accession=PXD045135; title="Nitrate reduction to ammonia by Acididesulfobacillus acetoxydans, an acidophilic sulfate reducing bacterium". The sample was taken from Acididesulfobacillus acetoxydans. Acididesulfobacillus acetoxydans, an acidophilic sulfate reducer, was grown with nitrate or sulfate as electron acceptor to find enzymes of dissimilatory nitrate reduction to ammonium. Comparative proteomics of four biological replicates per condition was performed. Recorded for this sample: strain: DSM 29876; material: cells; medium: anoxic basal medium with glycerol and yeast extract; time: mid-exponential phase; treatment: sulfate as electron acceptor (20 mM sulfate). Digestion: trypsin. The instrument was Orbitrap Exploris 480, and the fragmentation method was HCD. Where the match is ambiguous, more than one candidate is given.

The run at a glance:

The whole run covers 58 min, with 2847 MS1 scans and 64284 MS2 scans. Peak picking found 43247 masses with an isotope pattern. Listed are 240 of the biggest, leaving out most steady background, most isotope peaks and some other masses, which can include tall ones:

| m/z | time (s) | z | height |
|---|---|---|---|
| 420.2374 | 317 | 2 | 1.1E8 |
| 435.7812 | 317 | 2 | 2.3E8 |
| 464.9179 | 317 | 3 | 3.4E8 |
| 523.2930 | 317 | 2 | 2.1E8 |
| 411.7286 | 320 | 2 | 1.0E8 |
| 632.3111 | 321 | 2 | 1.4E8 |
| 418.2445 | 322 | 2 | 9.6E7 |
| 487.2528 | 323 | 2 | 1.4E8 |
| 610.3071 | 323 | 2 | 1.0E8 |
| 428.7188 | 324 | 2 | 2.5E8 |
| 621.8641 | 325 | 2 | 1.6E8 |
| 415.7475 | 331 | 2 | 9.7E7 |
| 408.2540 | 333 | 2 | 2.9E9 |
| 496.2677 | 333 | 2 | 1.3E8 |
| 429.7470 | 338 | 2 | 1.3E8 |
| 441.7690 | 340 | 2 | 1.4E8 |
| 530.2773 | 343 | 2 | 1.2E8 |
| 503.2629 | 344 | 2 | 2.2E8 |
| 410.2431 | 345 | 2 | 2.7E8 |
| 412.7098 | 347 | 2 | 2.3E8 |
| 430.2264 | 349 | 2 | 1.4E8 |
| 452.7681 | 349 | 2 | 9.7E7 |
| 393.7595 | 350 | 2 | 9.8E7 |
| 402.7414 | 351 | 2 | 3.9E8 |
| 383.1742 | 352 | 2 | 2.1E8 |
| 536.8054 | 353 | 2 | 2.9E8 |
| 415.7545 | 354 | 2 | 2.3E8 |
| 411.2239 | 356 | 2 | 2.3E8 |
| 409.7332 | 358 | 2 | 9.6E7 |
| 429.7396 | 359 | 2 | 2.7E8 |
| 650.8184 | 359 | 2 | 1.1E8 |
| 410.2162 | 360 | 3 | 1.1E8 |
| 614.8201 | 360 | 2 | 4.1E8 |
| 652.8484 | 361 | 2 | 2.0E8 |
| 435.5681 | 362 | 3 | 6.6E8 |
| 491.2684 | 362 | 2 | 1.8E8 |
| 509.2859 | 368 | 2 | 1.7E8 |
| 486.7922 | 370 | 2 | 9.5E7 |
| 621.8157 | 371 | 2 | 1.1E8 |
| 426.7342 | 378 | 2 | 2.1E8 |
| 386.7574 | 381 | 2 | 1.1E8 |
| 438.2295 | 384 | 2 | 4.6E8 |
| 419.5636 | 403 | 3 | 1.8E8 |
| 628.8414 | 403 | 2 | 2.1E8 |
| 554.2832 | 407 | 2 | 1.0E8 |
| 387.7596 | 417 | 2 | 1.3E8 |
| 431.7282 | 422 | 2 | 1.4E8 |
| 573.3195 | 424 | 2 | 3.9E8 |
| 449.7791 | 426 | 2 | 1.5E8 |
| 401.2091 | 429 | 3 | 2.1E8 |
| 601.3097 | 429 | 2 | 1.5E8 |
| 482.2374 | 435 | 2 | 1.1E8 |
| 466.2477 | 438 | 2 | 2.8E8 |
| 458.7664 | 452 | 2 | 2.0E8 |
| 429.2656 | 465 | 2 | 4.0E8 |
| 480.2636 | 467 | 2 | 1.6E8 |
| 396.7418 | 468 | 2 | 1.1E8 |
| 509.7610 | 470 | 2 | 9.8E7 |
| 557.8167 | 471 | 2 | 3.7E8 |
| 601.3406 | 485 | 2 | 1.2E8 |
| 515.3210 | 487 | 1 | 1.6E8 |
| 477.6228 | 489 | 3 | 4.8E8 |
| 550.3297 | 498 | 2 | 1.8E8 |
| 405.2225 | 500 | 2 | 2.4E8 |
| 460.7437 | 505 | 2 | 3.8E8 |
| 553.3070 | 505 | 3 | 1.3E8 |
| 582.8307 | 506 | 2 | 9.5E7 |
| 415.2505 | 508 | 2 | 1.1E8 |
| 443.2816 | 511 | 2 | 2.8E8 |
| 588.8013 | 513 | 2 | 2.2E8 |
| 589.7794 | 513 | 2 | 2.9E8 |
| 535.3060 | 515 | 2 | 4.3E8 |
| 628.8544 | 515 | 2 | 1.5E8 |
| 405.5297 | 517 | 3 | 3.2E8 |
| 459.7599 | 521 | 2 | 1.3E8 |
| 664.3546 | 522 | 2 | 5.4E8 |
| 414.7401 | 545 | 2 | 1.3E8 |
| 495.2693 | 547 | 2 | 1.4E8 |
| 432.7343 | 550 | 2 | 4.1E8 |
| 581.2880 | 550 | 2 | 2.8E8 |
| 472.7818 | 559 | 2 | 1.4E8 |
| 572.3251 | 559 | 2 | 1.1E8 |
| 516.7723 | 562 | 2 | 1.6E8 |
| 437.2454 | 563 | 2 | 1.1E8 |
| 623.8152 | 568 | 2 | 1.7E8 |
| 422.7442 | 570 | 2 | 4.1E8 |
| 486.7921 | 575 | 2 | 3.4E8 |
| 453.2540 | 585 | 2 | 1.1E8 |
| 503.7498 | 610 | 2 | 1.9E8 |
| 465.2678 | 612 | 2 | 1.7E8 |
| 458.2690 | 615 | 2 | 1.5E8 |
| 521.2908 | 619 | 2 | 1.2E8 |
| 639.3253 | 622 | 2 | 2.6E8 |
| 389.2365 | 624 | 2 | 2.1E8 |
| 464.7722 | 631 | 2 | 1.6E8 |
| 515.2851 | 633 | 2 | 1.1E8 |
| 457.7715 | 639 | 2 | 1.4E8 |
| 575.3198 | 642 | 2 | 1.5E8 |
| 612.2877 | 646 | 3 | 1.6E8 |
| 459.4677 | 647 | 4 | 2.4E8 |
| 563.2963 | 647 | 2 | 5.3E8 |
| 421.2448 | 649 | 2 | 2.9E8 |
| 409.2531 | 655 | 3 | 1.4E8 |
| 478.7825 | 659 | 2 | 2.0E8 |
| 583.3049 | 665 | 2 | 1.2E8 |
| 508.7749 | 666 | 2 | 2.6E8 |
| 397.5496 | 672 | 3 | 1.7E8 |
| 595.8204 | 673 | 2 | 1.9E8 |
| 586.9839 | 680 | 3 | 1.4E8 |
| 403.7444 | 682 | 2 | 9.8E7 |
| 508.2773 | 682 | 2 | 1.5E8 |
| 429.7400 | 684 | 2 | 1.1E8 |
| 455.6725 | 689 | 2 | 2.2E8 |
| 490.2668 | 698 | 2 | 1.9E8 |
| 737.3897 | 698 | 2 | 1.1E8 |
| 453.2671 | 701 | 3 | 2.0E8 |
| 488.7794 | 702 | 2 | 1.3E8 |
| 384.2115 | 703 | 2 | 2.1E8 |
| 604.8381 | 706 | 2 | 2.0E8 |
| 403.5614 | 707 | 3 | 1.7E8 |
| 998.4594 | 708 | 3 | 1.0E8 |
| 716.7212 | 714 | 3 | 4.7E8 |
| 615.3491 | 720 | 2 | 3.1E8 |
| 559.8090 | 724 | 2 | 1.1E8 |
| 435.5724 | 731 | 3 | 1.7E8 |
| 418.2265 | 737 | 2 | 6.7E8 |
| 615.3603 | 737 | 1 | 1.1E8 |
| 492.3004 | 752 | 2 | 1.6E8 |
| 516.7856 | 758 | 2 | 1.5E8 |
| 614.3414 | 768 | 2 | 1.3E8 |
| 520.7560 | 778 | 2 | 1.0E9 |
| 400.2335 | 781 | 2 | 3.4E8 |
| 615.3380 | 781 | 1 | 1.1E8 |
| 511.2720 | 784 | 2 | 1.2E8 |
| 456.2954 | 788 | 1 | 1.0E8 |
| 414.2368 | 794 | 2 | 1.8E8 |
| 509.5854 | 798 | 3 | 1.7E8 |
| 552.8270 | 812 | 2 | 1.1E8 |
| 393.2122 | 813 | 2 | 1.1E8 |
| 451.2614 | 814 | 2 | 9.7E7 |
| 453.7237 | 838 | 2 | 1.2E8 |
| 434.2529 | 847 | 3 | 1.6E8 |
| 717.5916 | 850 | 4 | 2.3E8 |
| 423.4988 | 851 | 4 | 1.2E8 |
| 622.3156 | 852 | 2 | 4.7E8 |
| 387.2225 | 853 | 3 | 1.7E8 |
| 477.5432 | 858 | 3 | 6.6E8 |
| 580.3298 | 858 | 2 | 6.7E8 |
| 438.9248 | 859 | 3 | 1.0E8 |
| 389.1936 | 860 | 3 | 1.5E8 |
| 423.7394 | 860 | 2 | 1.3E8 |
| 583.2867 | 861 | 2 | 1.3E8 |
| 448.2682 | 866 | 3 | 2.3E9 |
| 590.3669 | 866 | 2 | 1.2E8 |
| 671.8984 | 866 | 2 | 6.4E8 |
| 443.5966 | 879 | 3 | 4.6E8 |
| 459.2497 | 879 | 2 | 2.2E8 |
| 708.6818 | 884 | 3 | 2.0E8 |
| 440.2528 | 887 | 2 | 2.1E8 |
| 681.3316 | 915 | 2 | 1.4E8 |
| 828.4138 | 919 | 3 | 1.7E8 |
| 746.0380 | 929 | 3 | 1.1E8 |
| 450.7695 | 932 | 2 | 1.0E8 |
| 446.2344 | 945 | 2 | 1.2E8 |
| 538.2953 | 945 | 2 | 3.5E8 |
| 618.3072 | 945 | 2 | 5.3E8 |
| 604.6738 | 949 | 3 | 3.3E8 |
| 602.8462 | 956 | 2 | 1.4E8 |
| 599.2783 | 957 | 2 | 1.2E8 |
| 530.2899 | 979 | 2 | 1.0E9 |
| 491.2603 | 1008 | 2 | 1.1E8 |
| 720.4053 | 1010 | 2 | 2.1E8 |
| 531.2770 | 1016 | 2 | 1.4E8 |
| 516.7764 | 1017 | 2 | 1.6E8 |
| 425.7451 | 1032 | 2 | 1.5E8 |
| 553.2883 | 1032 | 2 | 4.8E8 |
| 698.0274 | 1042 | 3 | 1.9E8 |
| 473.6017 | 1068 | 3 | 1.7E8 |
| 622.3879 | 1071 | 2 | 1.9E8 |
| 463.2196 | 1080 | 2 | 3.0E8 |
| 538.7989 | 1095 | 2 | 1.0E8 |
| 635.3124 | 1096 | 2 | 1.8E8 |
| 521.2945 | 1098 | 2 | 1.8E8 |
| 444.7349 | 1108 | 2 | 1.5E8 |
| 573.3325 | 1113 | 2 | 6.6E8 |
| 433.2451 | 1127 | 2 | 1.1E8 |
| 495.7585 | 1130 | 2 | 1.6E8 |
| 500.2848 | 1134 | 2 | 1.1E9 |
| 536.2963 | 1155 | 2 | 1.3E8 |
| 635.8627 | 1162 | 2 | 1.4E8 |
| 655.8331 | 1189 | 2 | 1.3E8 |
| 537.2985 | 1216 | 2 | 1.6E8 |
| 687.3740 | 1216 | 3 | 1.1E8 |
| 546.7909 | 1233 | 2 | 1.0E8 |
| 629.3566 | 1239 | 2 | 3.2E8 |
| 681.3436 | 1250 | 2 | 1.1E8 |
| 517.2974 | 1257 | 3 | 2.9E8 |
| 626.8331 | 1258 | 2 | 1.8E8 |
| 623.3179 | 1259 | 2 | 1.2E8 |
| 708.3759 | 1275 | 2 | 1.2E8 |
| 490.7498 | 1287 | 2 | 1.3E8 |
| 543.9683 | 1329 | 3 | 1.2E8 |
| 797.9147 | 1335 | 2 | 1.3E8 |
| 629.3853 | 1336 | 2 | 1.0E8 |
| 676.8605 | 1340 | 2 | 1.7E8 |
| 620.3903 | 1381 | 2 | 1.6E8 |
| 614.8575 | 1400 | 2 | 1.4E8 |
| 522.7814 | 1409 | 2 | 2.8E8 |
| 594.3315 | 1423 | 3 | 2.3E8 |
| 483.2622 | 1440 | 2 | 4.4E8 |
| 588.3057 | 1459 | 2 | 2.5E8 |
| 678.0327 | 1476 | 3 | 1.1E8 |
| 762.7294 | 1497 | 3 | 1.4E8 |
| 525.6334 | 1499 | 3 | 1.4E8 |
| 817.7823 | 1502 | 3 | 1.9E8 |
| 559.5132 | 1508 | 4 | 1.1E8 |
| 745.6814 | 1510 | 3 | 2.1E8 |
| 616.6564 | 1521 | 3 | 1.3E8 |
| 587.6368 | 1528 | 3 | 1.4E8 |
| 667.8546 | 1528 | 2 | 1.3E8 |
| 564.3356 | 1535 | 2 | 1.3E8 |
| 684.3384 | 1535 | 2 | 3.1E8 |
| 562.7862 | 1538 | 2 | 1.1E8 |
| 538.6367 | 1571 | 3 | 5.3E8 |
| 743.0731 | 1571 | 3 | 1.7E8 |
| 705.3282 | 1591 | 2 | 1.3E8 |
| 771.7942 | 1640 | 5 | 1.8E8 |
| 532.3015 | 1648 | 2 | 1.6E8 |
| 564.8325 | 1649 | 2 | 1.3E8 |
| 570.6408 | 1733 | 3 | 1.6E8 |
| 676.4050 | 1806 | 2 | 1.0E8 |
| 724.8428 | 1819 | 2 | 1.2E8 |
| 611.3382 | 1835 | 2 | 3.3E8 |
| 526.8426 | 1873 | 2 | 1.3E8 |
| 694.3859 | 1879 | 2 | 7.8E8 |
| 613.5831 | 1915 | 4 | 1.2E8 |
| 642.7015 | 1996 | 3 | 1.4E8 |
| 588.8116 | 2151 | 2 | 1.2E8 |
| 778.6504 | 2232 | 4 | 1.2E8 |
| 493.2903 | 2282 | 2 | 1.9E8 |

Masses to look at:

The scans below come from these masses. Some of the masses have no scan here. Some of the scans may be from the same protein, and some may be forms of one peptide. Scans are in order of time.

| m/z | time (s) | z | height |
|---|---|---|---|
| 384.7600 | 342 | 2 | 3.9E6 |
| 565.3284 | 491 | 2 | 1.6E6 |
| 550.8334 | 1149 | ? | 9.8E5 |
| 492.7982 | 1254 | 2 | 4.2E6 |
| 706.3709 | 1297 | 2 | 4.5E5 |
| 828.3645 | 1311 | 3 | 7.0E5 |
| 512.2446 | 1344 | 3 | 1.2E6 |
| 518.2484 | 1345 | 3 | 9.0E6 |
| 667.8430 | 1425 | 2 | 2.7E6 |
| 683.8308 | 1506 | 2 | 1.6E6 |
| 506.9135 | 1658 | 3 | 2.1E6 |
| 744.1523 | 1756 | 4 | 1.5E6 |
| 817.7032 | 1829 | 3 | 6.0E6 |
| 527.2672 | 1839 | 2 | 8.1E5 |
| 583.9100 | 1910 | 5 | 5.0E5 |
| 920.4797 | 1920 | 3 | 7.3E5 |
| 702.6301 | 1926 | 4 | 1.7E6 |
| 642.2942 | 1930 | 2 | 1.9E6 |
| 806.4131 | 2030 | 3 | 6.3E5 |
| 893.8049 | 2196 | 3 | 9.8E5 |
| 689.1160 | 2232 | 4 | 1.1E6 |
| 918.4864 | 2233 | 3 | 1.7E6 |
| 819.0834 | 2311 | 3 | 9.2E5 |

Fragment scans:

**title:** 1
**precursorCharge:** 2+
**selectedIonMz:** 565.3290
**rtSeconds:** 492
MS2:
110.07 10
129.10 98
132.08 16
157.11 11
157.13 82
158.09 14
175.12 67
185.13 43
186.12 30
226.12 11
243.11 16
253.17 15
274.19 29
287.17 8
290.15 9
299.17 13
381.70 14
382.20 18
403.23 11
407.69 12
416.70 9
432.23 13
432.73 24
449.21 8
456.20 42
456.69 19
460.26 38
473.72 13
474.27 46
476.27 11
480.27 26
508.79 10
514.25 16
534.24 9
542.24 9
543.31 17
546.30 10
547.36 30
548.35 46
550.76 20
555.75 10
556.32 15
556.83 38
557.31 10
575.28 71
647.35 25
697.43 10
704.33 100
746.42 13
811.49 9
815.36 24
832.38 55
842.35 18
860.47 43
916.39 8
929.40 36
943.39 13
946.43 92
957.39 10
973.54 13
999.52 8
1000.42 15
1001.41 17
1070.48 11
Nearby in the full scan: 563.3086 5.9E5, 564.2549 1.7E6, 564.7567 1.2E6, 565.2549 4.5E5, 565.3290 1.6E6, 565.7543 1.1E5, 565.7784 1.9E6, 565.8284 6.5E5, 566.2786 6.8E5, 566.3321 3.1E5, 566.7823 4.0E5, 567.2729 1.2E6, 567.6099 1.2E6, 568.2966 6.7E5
Interpretation: IRNVTINSGR
Assignment confidence: 90%
Runners-up: n/a
Source protein: FtsX-like permease family (DEACI_0134, A0A8S0W1L6)
Annotation: y1 175.12, y8 860.47, y6 647.35, precursor-H2O++ 556.32, b2-NH3 253.17, y1-NH3 158.09, y7 746.42, y1-H2O 157.11, b6 697.43, y5 546.30, y9++ 508.79, b7 811.49, y9-NH3 999.52
Probable second peptide in the scan: ALNQEDGEVR, charge 2, m/z 565.78; its peaks: b2 185.13, y2 274.19, b3 299.17, y3 403.23, y4 460.26, y5 575.28, y6 704.33, y7 832.38, y8 946.43

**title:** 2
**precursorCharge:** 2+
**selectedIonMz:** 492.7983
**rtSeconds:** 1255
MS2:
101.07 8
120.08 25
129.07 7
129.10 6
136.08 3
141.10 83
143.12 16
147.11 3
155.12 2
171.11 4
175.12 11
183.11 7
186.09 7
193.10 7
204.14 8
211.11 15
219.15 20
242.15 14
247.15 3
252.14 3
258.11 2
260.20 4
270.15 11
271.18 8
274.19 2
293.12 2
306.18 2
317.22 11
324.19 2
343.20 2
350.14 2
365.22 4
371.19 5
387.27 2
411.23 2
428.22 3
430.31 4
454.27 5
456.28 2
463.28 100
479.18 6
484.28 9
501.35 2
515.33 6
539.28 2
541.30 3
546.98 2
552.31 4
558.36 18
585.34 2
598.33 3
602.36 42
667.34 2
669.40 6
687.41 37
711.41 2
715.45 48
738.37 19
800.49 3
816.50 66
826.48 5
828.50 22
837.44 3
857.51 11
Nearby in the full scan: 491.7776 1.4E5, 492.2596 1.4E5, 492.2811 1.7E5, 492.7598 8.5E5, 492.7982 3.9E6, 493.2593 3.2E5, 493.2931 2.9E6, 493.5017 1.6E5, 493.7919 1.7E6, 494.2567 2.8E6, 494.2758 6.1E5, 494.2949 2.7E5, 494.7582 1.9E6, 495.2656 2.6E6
Interpretation: GQEIK(+42.01)LVR
Assignment confidence: 35%
Runners-up: n/a
Source protein: Heme-binding protein A (DEACI_0294, A0A8S0W1P5), if the peptide is right
Annotation: K(ac) immonium 143.12, y1 175.12, precursor-NH3++ 484.28, Q immonium 101.07, b2 186.09, b5 598.33, b4 428.22, y2 274.19, b6 711.41, y3 387.27
Probable second peptide in the scan: GAGIEGAIIGK, charge 2, m/z 493.29; its peaks: b2 129.07, y1 147.11, y2 204.14, y3 317.22, y4 430.31, y5 501.35, y6 558.36, y7 687.41, y8 800.49, y9 857.51

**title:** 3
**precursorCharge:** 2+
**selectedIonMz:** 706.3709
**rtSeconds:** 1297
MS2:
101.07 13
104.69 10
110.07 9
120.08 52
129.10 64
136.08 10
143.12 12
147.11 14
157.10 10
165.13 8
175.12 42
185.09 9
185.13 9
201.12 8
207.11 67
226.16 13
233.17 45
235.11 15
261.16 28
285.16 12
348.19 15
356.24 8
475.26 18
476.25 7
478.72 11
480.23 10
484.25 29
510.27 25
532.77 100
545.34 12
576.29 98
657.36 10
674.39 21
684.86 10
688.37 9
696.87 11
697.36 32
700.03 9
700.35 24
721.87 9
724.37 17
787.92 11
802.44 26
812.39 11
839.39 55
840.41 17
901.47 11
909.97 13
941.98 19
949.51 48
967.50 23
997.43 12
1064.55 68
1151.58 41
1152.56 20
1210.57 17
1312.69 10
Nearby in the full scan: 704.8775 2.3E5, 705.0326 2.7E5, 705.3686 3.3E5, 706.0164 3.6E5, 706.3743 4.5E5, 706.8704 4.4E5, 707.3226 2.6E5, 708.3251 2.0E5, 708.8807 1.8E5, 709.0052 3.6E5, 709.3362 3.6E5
Interpretation: FLSPKDVDTYAR
Assignment confidence: 99%
Runners-up: n/a
Source protein: FtsX-like permease family (DEACI_0134, A0A8S0W1L6)
Annotation: y9++ 532.77, y10++ 576.29, y9 1064.55, YA-CO internal 207.11, y7 839.39, F immonium 120.08, a2 233.17, y1 175.12, y10 1151.58, precursor-H2O++ 697.36, y8++ 484.25, b2 261.16, y4 510.27, y8 967.50, y6 724.37, YA internal 235.11, b3 348.19, PK internal 226.16, SP-CO internal 157.10, Y immonium 136.08, b6 688.37, SP internal 185.09, LS internal 201.12

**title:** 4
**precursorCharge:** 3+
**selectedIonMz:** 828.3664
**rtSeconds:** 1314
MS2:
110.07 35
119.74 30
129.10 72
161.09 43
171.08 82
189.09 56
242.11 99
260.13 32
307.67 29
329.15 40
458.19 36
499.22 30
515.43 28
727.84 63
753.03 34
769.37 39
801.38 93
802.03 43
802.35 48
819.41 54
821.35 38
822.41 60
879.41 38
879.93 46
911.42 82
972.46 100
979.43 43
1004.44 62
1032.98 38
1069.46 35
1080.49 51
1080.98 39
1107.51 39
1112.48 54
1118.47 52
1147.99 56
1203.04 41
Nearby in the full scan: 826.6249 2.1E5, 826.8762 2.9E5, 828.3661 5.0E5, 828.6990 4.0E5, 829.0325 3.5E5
Interpretation: STASEGEGYFSM(+15.99)IKGM(+15.99)DDVNQGK
Assignment confidence: 90%
Runners-up: n/a
Source protein: Heme-binding protein A (DEACI_0294, A0A8S0W1P5)
Annotation: y18-CH4SO++ 972.46, b3-H2O 242.11, y14++ 801.38, b2-H2O 171.08, y16++ 911.42, y1-H2O 129.10, y13++ 727.84, y18++ 1004.44, y21++ 1147.99, b2 189.09, y20++ 1112.48, y20-CH4SO++ 1080.49, y9 979.43, a2 161.09, b4-H2O 329.15, y10 1107.51, y16-CH4SO++ 879.41, b5-H2O 458.19, b3 260.13

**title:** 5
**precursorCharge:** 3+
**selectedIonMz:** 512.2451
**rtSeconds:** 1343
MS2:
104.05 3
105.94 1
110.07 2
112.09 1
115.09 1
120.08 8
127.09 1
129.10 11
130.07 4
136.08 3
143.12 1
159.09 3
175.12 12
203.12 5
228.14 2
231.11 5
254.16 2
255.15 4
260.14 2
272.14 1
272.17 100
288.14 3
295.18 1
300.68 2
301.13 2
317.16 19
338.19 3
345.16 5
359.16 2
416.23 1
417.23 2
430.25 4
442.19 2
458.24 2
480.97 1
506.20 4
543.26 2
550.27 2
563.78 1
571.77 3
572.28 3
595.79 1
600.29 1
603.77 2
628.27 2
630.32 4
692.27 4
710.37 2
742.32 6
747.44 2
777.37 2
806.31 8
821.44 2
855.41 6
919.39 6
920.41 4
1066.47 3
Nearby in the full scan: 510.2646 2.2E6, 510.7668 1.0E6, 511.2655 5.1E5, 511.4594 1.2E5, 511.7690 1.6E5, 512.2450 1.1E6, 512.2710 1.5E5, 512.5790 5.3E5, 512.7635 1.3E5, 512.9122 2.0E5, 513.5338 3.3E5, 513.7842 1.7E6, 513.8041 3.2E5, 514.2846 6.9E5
Interpretation: GGT(-18.01)FINWM(+15.99)KDDPR
Assignment confidence: 80%
Runners-up: n/a
Source protein: Heme-binding protein A (DEACI_0294, A0A8S0W1P5), if the peptide is right
Annotation: y2 272.17, a4 317.16, y1 175.12, F immonium 120.08, T(-18.01)F internal 231.11, T(-18.01)F-CO internal 203.12, b4 345.16, y2-NH3 255.15, M(+15.99)KDD internal 506.20, y5 630.32, a5 430.25, b6 572.28, GT(-18.01)F internal 288.14, W immonium 159.09, M immonium 104.05, b5 458.24, y2-H2O 254.16, IN internal 228.14, KDD internal 359.16, y9++ 595.79, R-NH3 immonium 112.09

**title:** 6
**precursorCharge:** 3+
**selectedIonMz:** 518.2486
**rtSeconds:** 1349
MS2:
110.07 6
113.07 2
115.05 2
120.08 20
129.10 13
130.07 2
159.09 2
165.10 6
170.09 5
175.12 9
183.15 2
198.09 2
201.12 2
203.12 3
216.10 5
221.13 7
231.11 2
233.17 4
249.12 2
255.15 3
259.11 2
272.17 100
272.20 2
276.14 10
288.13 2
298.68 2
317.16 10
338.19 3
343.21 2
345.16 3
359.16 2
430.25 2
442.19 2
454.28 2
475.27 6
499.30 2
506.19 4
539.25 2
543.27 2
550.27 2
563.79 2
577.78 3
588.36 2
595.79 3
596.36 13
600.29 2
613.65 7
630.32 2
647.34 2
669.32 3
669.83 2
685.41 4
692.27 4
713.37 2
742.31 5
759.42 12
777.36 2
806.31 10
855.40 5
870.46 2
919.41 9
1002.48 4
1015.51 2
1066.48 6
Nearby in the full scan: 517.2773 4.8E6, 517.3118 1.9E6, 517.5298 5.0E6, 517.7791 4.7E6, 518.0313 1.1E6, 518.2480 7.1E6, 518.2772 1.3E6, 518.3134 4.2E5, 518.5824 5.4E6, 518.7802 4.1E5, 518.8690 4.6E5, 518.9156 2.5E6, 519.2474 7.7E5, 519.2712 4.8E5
Interpretation: GGTFINWM(+15.99)KDDPR
Assignment confidence: 99%
Runners-up: n/a
Source protein: Heme-binding protein A (DEACI_0294, A0A8S0W1P5)
Annotation: y2 272.17, F immonium 120.08, y1 175.12, TF-CO internal 221.13, b3 216.10, M(+15.99)KDD internal 506.19, y10++ 669.32, b4-H2O 345.16, y2-NH3 255.15, y9++ 595.79, TF-H2O internal 231.11, b2 115.05, KDD internal 359.16, y5 630.32, b3-H2O 198.09, y8++ 539.25, y9-CH4SO++ 563.79, TF internal 249.12, W immonium 159.09, y6 777.36

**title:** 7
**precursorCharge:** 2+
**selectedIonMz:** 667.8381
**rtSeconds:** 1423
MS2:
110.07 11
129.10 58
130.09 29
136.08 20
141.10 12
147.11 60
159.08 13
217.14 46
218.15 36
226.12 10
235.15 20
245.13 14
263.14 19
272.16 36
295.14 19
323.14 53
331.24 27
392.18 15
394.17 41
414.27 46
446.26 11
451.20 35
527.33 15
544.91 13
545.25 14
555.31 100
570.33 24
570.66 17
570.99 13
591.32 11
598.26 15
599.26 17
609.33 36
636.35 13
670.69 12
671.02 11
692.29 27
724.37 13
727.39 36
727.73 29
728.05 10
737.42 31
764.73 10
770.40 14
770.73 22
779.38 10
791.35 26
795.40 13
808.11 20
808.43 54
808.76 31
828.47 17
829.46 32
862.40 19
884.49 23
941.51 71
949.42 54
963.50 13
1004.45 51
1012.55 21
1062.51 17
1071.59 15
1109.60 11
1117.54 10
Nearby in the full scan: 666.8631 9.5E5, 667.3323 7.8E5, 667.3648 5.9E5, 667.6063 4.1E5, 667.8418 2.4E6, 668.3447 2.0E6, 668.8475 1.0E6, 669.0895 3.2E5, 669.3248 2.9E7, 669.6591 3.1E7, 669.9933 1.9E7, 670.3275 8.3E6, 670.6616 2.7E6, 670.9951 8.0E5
Interpretation: (-17.03)-QNPAGFKYDLAK
Assignment confidence: 90%
Runners-up: n/a
Source protein: Heme-binding protein A (DEACI_0294, A0A8S0W1P5)
Annotation: y10++ 555.31, y8 941.51, y1 147.11, y1-H2O 129.10, b3 323.14, b9 1004.45, b4 394.17, y5 609.33, y2 218.15, b5 451.20, y6 737.42, y1-NH3 130.09, y3 331.24, y7 884.49, y9 1012.55, Y immonium 136.08, a3 295.14, YDL internal 392.18, b6 598.26, y4 446.26, y10 1109.60, y5-H2O 591.32, b10 1117.54, PAG internal 226.12

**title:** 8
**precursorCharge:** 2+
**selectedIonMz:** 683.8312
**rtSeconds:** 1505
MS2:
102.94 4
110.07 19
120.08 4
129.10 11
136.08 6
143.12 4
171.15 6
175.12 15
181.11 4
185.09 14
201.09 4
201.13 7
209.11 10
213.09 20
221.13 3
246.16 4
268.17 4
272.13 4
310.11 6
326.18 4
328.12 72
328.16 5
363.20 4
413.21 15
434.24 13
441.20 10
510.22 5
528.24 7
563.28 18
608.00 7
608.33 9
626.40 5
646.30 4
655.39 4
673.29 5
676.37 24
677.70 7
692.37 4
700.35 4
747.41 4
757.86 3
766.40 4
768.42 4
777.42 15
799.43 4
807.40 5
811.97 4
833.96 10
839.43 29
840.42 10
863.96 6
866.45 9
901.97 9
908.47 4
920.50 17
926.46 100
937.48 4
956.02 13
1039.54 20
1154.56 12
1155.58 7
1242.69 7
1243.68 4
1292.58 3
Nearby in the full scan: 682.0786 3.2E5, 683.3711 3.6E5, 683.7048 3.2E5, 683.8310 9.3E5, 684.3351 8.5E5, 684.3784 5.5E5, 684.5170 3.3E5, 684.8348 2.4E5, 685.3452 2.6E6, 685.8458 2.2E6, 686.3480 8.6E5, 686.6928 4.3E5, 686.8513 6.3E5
Interpretation: DPDISYIEASTR
Assignment confidence: 99%
Runners-up: n/a
Source protein: UDP-N-acetyl-D-glucosamine 6-dehydrogenase (DEACI_0263, A0A8S0XUQ6)
Annotation: y8 926.46, b3 328.12, y7 839.43, y6 676.37, b2 213.09, y9 1039.54, y5 563.28, y1 175.12, a4 413.21, a2 185.09, y4 434.24, b4 441.20, IS internal 201.13, b5 528.24, b3-H2O 310.11, Y immonium 136.08, b5-H2O 510.22, b6-H2O 673.29, EA internal 201.09, PDI internal 326.18, y3 363.20

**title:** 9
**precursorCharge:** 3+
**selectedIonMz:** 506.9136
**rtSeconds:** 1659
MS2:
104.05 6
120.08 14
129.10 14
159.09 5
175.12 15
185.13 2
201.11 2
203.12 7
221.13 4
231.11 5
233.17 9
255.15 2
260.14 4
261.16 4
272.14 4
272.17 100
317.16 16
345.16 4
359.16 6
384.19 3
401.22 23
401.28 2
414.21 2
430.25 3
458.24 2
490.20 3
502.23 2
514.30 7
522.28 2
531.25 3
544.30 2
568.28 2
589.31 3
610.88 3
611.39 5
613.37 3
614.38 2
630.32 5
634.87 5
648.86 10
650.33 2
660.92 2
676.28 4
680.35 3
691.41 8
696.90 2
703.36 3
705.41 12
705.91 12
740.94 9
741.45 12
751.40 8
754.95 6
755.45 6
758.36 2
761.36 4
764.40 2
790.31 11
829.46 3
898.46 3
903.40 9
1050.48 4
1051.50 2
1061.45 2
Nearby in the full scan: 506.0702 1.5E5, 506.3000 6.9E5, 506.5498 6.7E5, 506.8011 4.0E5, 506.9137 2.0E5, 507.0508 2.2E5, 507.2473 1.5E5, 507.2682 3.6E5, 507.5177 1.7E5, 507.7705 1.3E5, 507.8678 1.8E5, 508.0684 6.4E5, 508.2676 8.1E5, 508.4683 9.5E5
Relative to scan 6, the neutral mass is about 34.01 Da lighter. The peaks in common include scan 6's y1, y2 and y5.
Interpretation: GGT(-18.01)FINWMKDDPR
Assignment confidence: 80%
Runners-up: n/a
Source protein: Heme-binding protein A (DEACI_0294, A0A8S0W1P5), if the peptide is right
Annotation: y2 272.17, a4 317.16, y1 175.12, F immonium 120.08, M immonium 104.05, KDD internal 359.16, y5 630.32, W immonium 159.09, b4 345.16, y6 761.36, MKDD internal 490.20, a5 430.25, y8++ 531.25, y4 502.23, INW internal 414.21, b7 758.36, y2-NH3 255.15, b5 458.24

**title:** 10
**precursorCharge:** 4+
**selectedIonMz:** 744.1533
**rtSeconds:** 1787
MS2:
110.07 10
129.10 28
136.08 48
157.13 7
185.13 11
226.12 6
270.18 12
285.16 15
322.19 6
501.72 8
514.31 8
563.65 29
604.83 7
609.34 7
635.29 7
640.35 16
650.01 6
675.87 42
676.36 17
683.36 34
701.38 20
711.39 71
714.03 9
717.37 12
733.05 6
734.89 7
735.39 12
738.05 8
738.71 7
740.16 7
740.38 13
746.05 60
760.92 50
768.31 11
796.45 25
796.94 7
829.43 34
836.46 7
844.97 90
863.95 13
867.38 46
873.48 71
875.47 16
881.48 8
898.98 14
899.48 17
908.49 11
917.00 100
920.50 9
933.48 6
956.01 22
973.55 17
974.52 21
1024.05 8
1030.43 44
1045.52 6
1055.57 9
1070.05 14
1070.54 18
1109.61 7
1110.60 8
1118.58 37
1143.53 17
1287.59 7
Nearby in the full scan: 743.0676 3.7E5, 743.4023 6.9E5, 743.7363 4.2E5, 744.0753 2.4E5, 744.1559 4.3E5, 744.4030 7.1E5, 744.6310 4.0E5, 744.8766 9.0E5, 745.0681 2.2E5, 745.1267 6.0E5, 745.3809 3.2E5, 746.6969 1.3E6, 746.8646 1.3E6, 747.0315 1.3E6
Interpretation: GVIANGILPPNMPGYKQNPAGFKYDLAK
Assignment confidence: 60%
Runners-up: n/a
Source protein: Heme-binding protein A (DEACI_0294, A0A8S0W1P5), if the peptide is right
Annotation: y20+++ 746.05, Y immonium 136.08, y20++ 1118.58, a2 129.10, y12++ 676.36, y16++ isotope 899.48, y19++ 1070.05, y16++ 898.98, b3 270.18, y5 609.34, y10 1109.61
Probable second peptide in the scan: MGHPESEVYLSGPAVAAASAVRGEISHPR, charge 4, m/z 744.63; its peaks: b7 768.31, b8 867.38, b9 1030.43, b10 1143.53

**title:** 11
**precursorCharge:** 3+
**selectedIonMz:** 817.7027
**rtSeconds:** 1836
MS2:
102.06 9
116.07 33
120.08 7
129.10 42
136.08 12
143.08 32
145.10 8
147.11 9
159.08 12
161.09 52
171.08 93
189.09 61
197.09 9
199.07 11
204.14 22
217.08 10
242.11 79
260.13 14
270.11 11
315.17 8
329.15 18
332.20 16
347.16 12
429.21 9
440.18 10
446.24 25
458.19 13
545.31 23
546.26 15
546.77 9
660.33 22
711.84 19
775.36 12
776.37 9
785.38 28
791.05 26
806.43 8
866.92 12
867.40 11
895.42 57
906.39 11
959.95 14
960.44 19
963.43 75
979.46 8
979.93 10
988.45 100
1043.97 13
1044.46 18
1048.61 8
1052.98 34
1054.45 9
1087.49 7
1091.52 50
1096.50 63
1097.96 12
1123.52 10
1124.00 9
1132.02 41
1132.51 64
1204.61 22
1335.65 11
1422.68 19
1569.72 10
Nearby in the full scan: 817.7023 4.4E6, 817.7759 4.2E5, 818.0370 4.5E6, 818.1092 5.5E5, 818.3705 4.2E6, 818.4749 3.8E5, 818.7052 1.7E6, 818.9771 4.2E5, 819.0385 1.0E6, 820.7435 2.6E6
Compared with scan 4, this peptide measures about 31.99 Da lighter. Shared peaks include that scan's b2 and b3. Moved by the same mass, divided by the ion's charge: scan 4's y13++ to 711.84, y14++ to 785.38, y16++ to 895.42, y18++ to 988.45, y20++ to 1096.50.
Interpretation: STASEGEGYFSMIKGMDDVNQGK
Assignment confidence: 99%
Runners-up: n/a
Source protein: Heme-binding protein A (DEACI_0294, A0A8S0W1P5)
Annotation: y18++ 988.45, b2-H2O 171.08, b3-H2O 242.11, y9 963.43, y21++ isotope 1132.51, y20++ 1096.50, b2 189.09, y16++ 895.42, a2 161.09, y10 1091.52, y1-H2O 129.10, y21++ 1132.02, y19++ 1052.98, y14++ 785.38, y4 446.24, y5 545.31, y11 1204.61, y6 660.33, y2 204.14, y13 1422.68, y13++ 711.84, b4-H2O 329.15, y19-NH3++ 1044.46, y3 332.20, y10++ 546.26, b3 260.13, y17++ 959.95, y19-H2O++ 1043.97, b5-H2O 458.19, b4 347.16, y7 775.36, Y immonium 136.08, y15++ 866.92, AS internal 159.08, y8 906.39, SE-H2O internal 199.07, y12 1335.65, y18-NH3++ 979.93, SE internal 217.08, y14-H2O++ 776.37, y1 147.11, y4-NH3 429.21, E immonium 102.06, y18-H2O++ 979.46, y3-NH3 315.17, F immonium 120.08, y20-H2O++ 1087.49

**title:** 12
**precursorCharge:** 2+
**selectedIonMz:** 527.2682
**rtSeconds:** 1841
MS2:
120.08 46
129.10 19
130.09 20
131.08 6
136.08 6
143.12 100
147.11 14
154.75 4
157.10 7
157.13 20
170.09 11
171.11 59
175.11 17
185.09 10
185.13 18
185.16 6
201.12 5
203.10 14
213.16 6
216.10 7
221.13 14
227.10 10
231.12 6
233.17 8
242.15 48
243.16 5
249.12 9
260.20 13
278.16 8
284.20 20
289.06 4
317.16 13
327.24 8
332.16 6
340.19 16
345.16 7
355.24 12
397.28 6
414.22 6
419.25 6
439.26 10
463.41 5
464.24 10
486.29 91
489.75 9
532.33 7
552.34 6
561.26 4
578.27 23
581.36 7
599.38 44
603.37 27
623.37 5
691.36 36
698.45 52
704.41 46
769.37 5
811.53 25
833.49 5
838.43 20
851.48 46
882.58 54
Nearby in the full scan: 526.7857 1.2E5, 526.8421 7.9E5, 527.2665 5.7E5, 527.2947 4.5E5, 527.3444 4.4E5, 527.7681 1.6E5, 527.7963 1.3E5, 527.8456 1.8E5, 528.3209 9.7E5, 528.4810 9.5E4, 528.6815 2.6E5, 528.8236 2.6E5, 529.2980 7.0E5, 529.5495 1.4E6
Interpretation: GGTFINWMK
Assignment confidence: 99%
Runners-up: n/a
Source protein: Heme-binding protein A (DEACI_0294, A0A8S0W1P5)
Annotation: F immonium 120.08, y5 691.36, y4 578.27, y1-NH3 130.09, y6 838.43, y1-H2O 129.10, y1 147.11, y3 464.24, y8-H2O++ 489.75, y2 278.16, b3 216.10, b4-H2O 345.16, y4-NH3 561.26
Probable second peptide in the scan: AVALVLPELK, charge 2, m/z 526.84; its peaks: b2 171.11, b3 242.15, y2 260.20, b4 355.24, y4 486.29, y5 599.38, y6 698.45, y7 811.53

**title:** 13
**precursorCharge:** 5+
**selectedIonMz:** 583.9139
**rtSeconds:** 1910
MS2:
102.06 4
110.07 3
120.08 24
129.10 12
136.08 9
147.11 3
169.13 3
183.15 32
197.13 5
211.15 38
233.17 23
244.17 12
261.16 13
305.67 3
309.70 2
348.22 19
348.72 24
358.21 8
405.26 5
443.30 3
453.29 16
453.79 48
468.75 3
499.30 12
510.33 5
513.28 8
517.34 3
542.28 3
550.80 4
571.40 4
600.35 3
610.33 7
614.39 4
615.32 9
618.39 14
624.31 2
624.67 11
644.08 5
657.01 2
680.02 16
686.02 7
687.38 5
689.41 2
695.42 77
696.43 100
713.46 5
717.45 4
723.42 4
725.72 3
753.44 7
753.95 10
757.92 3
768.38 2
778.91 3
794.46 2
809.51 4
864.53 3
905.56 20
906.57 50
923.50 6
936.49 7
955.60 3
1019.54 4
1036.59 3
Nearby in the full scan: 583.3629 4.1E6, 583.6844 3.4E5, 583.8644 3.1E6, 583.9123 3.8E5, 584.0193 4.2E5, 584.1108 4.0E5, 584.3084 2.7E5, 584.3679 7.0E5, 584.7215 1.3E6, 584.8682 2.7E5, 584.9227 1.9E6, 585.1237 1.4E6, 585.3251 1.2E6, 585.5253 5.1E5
Interpretation: RVDKVNAGENYIGDVKDIELGDLVQR
Assignment confidence: 60%
Runners-up: n/a
Source protein: UDP-N-acetyl-D-glucosamine 6-dehydrogenase (DEACI_0263, A0A8S0XUQ6), if the peptide is right
Annotation: b4 499.30, Y immonium 136.08, y9-NH3++ 513.28, y6 687.38, E immonium 102.06, y14++ 778.91, b10++ 542.28

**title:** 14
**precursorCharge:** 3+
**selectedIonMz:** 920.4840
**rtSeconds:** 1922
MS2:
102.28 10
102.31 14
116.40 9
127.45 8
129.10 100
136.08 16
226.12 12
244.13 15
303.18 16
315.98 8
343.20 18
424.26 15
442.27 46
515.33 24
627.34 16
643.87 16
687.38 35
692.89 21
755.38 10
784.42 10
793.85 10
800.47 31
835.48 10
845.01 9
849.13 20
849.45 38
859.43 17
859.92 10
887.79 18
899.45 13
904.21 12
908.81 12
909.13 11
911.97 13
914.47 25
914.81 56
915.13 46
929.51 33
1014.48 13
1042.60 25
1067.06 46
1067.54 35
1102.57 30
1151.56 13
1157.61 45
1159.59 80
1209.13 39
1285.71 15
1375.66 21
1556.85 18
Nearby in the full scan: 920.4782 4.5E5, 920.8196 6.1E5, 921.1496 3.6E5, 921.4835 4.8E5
Interpretation: VDKVNAGENYIGDVKDIELGDLVQR
Assignment confidence: 99%
Runners-up: n/a
Source protein: UDP-N-acetyl-D-glucosamine 6-dehydrogenase (DEACI_0263, A0A8S0XUQ6)
Annotation: y21++ 1159.59, precursor-NH3+++ 914.81, y19++ 1067.06, b4 442.27, y10 1157.61, y22++ 1209.13, y6 687.38, y8 929.51, y7 800.47, y20++ 1102.57, precursor-H2O+++ 914.47, y9 1042.60, y4 515.33, y12++ 692.89, b13 1375.66, b3 343.20, y14 1556.85, b16++ 859.43, Y immonium 136.08, b6 627.34, y2 303.18, DK internal 244.13, y11 1285.71, b4-H2O 424.26, y15++ 835.48

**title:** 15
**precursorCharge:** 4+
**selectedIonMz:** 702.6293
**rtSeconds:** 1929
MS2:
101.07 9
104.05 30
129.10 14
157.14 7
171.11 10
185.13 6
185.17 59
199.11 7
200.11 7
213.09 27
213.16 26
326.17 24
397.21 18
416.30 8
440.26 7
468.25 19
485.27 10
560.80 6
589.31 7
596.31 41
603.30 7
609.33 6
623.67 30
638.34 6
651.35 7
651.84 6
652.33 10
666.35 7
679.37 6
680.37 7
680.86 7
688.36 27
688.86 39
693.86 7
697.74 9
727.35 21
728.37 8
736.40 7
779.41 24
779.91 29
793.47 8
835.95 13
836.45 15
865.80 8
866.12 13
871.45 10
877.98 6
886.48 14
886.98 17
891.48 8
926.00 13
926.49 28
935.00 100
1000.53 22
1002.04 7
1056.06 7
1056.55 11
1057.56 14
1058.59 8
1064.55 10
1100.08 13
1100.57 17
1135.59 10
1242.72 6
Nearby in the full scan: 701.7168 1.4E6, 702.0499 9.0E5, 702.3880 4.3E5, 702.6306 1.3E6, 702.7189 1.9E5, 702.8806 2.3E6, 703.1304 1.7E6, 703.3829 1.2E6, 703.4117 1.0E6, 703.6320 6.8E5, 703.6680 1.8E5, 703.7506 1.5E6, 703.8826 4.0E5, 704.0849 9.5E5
Interpretation: VIPDLAAQMPTISNNGKTYTFELRK
Assignment confidence: 99%
Runners-up: n/a
Source protein: Heme-binding protein A (DEACI_0294, A0A8S0W1P5)
Annotation: y16++ 935.00, a2 185.17, PDLAAQ internal 596.31, y16+++ 623.67, M immonium 104.05, y13++ isotope 779.91, b18++ 926.49, PD internal 213.09, b2 213.16, y13++ 779.41, IPD internal 326.17, y17++ 1000.53, PDLAA internal 468.25, PDLA internal 397.21, y14++ isotope 836.45, y8 1057.56, y1-H2O 129.10, y15++ 886.48, y16-H2O++ 926.00, y14++ 835.95, y19++ 1100.08, y20++ 1135.59, PT-CO internal 171.11, y18++ 1064.55, Q immonium 101.07, y23+++ 865.80, y3 416.30, y6 793.47, AQ internal 200.11, PT internal 199.11, LA-CO internal 157.14, LA internal 185.13, y10 1242.72, y15-NH3++ 877.98

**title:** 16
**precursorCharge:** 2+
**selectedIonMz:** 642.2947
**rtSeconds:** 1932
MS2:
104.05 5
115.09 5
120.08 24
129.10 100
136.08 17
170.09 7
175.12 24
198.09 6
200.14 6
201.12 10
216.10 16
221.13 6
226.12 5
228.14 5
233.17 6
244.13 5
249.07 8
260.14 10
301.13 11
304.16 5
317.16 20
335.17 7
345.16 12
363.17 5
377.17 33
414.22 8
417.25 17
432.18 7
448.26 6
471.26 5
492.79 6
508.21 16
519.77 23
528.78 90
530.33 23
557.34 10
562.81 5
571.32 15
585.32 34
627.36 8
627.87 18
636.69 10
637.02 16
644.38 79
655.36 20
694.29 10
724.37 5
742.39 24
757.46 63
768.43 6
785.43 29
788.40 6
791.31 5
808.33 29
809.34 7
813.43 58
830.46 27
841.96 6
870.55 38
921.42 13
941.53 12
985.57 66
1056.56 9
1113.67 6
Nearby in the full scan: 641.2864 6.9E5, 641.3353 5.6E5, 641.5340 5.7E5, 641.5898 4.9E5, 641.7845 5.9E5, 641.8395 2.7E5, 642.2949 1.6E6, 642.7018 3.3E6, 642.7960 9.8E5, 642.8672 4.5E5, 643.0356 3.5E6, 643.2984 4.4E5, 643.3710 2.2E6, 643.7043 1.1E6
Against scan 12, the neutral mass is about 230.05 Da heavier. The peaks in common include scan 12's b3. Shifted by that mass: scan 12's y1 to 377.17 (y3 here), y2 to 508.21 (y4 here), y3 to 694.29 (y5 here), y4 to 808.33 (y6 here), y5 to 921.42 (y7 here).
Interpretation: GGTFINWMKDD
Assignment confidence: 99%
Runners-up: n/a
Source protein: Heme-binding protein A (DEACI_0294, A0A8S0W1P5)
Annotation: y3 377.17, y6 808.33, F immonium 120.08, y4 508.21, b3 216.10, y7 921.42, b4-H2O 345.16, y5 694.29, y2 249.07, a4 335.17, b3-H2O 198.09, M immonium 104.05, b4 363.17, y6-NH3 791.31

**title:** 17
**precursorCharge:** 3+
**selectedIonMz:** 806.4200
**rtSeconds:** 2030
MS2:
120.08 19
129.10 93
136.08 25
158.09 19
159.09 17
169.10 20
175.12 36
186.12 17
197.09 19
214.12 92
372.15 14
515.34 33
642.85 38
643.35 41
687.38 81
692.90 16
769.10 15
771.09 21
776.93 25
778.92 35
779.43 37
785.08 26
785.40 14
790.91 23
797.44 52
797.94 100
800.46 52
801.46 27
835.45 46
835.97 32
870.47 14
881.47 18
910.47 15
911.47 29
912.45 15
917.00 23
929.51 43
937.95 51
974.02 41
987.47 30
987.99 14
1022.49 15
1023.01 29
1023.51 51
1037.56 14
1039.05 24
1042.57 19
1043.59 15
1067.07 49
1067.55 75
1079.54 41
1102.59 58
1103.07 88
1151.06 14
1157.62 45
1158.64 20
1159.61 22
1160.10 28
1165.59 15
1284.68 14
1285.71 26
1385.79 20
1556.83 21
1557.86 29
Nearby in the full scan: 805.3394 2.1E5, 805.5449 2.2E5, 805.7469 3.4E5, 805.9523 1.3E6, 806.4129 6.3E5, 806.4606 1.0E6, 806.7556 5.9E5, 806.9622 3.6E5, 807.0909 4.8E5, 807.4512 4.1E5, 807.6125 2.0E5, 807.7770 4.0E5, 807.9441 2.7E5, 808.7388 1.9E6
Relative to scan 14, this peptide measures about 342.19 Da lighter. Recurring here: scan 14's y4, y6, y7, y8, y10, y11, y12++ and y14.
Interpretation: VNAGENYIGDVKDIELGDLVQR
Assignment confidence: 99%
Runners-up: n/a
Source protein: UDP-N-acetyl-D-glucosamine 6-dehydrogenase (DEACI_0263, A0A8S0XUQ6)
Annotation: b2 214.12, y6 687.38, y7 800.46, y15++ 835.45, y10 1157.62, y8 929.51, y17++ 974.02, y11++ 643.35, y14++ isotope 779.43, y1 175.12, y14++ 778.92, y4 515.34, y11 1285.71, Y immonium 136.08, y16++ 917.00, y14 1556.83, b2-NH3 197.09, y1-NH3 158.09, y9 1042.57, a2 186.12, y12++ 692.90, NAGE internal 372.15, y21-NH3++ 1151.06

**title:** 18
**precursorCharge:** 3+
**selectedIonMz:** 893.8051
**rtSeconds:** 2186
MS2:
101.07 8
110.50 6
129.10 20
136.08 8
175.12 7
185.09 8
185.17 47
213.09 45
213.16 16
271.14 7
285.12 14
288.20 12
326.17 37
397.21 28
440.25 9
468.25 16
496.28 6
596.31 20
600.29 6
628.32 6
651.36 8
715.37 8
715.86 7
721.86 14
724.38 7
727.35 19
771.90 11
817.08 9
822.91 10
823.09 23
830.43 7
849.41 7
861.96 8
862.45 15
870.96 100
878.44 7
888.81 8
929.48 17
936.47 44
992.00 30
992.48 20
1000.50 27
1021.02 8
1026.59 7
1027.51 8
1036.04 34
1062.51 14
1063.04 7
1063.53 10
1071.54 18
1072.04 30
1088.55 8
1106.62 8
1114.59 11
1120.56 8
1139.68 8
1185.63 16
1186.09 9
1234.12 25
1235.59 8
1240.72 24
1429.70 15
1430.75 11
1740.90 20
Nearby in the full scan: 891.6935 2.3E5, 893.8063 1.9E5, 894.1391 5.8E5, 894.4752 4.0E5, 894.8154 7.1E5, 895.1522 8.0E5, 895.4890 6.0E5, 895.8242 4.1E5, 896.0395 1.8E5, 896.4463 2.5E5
Relative to scan 15, the neutral mass is about 128.09 Da lighter. Recurring here: scan 15's b2. Shifted by that mass, divided by the ion's charge: that scan's y3 to 288.20 (y2 here), y8 to 929.48 (y7 here), y13++ to 715.37 (y12++ here), y14++ to 771.90 (y13++ here), y16++ to 870.96 (y15++ here).
Interpretation: VIPDLAAQMPTISNNGKTYTFELR
Assignment confidence: 99%
Runners-up: n/a
Source protein: Heme-binding protein A (DEACI_0294, A0A8S0W1P5)
Annotation: y15++ 870.96, a2 185.17, PD internal 213.09, y16++ 936.47, IPD internal 326.17, y18++ 1036.04, y17-NH3++ 992.00, y19++ isotope 1072.04, PDLA internal 397.21, y17++ 1000.50, y22++ 1234.12, y22+++ 823.09, y15 1740.90, PDLAAQ internal 596.31, y19++ 1071.54, y7 929.48, b2 213.16, PDLAA internal 468.25, y12 1429.70, y15-NH3++ 862.45, y2 288.20, y13++ 771.90, y9 1114.59, y12++ 715.37, y18-NH3++ 1027.51, Y immonium 136.08, PD-CO internal 185.09, y15-H2O++ 861.96, Q immonium 101.07, y1 175.12, y19-NH3++ 1063.04, AAQ internal 271.14

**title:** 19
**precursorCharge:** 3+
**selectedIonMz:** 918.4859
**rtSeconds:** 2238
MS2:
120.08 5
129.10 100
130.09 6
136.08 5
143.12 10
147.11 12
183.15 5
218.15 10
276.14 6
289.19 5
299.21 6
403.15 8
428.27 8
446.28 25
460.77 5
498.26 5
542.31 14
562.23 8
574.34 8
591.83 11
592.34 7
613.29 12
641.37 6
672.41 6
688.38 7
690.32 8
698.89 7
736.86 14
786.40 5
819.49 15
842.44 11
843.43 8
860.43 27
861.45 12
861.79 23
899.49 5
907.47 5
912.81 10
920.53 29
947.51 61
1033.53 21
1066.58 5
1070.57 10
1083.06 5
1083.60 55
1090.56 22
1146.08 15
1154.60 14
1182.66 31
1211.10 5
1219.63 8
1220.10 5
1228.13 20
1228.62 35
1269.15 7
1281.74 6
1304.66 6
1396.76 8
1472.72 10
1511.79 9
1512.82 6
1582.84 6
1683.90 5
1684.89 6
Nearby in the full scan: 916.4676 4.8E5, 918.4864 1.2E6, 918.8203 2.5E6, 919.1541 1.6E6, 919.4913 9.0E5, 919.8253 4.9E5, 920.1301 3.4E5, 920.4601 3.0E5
Interpretation: GIKFQNGDPLTADDVVYTFNRLAAK
Assignment confidence: 99%
Runners-up: n/a
Source protein: Heme-binding protein A (DEACI_0294, A0A8S0W1P5)
Annotation: y1-H2O 129.10, y17++ 947.51, y9 1083.60, y22++ isotope 1228.62, y10 1182.66, y8 920.53, b8 860.43, b4 446.28, y23+++ 861.79, y20++ 1090.56, y19++ 1033.53, y22++ 1228.13, y21-NH3++ 1146.08, y7 819.49, b14++ 736.86, y21++ 1154.60, y9++ 542.31, PLTADD internal 613.29, y1 147.11, y10++ 591.83, y15++ 842.44, precursor-NH3+++ 912.81, b10 1070.57, y2 218.15, b14 1472.72, a2 143.12, y13 1511.79, b5 574.34, TADD internal 403.15, y22-NH3++ 1219.63, y12 1396.76, b4-H2O 428.27, b6 688.38, y12++ 698.89, y1-NH3 130.09, b3 299.21, FQ internal 276.14, y11 1281.74, y11++ 641.37, y6 672.41, y14 1582.84, b15++ 786.40, y9-NH3 1066.58, y8++ 460.77, F immonium 120.08, y15 1683.90, Y immonium 136.08, y3 289.19, PLTAD internal 498.26

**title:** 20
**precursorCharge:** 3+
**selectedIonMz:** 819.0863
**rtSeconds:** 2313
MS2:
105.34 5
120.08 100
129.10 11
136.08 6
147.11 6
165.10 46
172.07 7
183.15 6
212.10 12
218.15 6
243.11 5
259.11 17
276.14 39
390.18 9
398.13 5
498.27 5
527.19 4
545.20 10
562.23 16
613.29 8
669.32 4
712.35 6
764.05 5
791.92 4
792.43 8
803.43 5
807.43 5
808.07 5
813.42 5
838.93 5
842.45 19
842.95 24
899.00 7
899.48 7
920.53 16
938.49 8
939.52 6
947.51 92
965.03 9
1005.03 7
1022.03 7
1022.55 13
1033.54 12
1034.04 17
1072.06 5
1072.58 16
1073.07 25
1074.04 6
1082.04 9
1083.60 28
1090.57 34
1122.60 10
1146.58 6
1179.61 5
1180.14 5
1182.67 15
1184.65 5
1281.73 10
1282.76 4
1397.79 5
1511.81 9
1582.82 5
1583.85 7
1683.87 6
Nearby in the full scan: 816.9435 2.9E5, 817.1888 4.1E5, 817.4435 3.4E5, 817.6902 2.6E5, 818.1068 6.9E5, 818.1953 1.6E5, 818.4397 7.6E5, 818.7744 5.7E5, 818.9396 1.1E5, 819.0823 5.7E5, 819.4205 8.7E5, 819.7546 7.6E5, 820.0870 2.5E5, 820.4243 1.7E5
Relative to scan 19, this peptide measures about 298.20 Da lighter. Shared peaks include scan 19's y11, y13, y14, y15, y15++, y17++, y19++ and y20++. Shifted by that mass: scan 19's b5 to 276.14 (b2 here), b6 to 390.18 (b3 here), b8 to 562.23 (b5 here).
Interpretation: FQNGDPLTADDVVYTFNRLAAK
Assignment confidence: 99%
Runners-up: n/a
Source protein: Heme-binding protein A (DEACI_0294, A0A8S0W1P5)
Annotation: F immonium 120.08, y17++ 947.51, b2 276.14, y20++ 1090.57, y9 1083.60, y15++ isotope 842.95, y15++ 842.45, b2-NH3 259.11, y19++ isotope 1034.04, b5 562.23, y8 920.53, y10 1182.67, y19++ 1033.54, y1-H2O 129.10, b5-NH3 545.20, y11 1281.73, y13 1511.81, b3 390.18, y20-NH3++ 1082.04, PLTADD internal 613.29, y17-H2O++ 938.49, y16++ 899.00, y18++ 1005.03, NG internal 172.07, y15 1683.87, y1 147.11, y2 218.15, Y immonium 136.08, y14 1582.82, precursor-NH3+++ 813.42, QN internal 243.11, y14++ 791.92

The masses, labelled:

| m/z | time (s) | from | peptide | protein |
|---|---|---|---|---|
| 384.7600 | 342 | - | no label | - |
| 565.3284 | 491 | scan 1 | IRNVTINSGR | FtsX-like permease family (A0A8S0W1L6) |
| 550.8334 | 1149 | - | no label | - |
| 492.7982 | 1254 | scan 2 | GQEIK(+42.01)LVR (only a guess) | Heme-binding protein A (A0A8S0W1P5), if the peptide is right |
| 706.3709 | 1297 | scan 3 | FLSPKDVDTYAR | FtsX-like permease family (A0A8S0W1L6) |
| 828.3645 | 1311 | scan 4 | STASEGEGYFSM(+15.99)IKGM(+15.99)DDVNQGK | Heme-binding protein A (A0A8S0W1P5) |
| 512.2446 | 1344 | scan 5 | GGT(-18.01)FINWM(+15.99)KDDPR (uncertain) | Heme-binding protein A (A0A8S0W1P5), if the peptide is right |
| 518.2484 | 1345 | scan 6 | GGTFINWM(+15.99)KDDPR | Heme-binding protein A (A0A8S0W1P5) |
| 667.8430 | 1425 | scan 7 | (-17.03)-QNPAGFKYDLAK | Heme-binding protein A (A0A8S0W1P5) |
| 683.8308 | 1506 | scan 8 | DPDISYIEASTR | UDP-N-acetyl-D-glucosamine 6-dehydrogenase (A0A8S0XUQ6) |
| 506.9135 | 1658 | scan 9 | GGT(-18.01)FINWMKDDPR (uncertain) | Heme-binding protein A (A0A8S0W1P5), if the peptide is right |
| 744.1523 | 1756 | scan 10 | GVIANGILPPNMPGYKQNPAGFKYDLAK (uncertain) | Heme-binding protein A (A0A8S0W1P5), if the peptide is right |
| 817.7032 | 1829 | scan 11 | STASEGEGYFSMIKGMDDVNQGK | Heme-binding protein A (A0A8S0W1P5) |
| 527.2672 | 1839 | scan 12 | GGTFINWMK | Heme-binding protein A (A0A8S0W1P5) |
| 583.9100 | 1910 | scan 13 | RVDKVNAGENYIGDVKDIELGDLVQR (uncertain) | UDP-N-acetyl-D-glucosamine 6-dehydrogenase (A0A8S0XUQ6), if the peptide is right |
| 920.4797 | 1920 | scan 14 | VDKVNAGENYIGDVKDIELGDLVQR | UDP-N-acetyl-D-glucosamine 6-dehydrogenase (A0A8S0XUQ6) |
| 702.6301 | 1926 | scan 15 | VIPDLAAQMPTISNNGKTYTFELRK | Heme-binding protein A (A0A8S0W1P5) |
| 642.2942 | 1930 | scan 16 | GGTFINWMKDD | Heme-binding protein A (A0A8S0W1P5) |
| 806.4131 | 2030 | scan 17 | VNAGENYIGDVKDIELGDLVQR | UDP-N-acetyl-D-glucosamine 6-dehydrogenase (A0A8S0XUQ6) |
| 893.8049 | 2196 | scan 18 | VIPDLAAQMPTISNNGKTYTFELR | Heme-binding protein A (A0A8S0W1P5) |
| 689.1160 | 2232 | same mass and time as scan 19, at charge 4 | GIKFQNGDPLTADDVVYTFNRLAAK | Heme-binding protein A (A0A8S0W1P5) |
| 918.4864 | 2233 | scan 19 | GIKFQNGDPLTADDVVYTFNRLAAK | Heme-binding protein A (A0A8S0W1P5) |
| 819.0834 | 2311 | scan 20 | FQNGDPLTADDVVYTFNRLAAK | Heme-binding protein A (A0A8S0W1P5) |

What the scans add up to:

- Scans 1 and 3: 2 peptides of FtsX-like permease family (DEACI_0134, A0A8S0W1L6). These scans cover residues 132-153 of its 406 residues.
- Scans 4, 6, 7, 11, 12, 15, 16, 18, 19 and 20: 9 peptides of Heme-binding protein A (DEACI_0294, A0A8S0W1P5). These scans cover residues 61-73, 106-178 and 380-391 of its 574 residues. Scans 2, 5, 9 and 10 may belong here too.
- Scans 8, 14 and 17: 3 peptides of UDP-N-acetyl-D-glucosamine 6-dehydrogenase (DEACI_0263, A0A8S0XUQ6). These scans cover residues 62-86 and 117-128 of its 451 residues. Scan 13 may belong here too.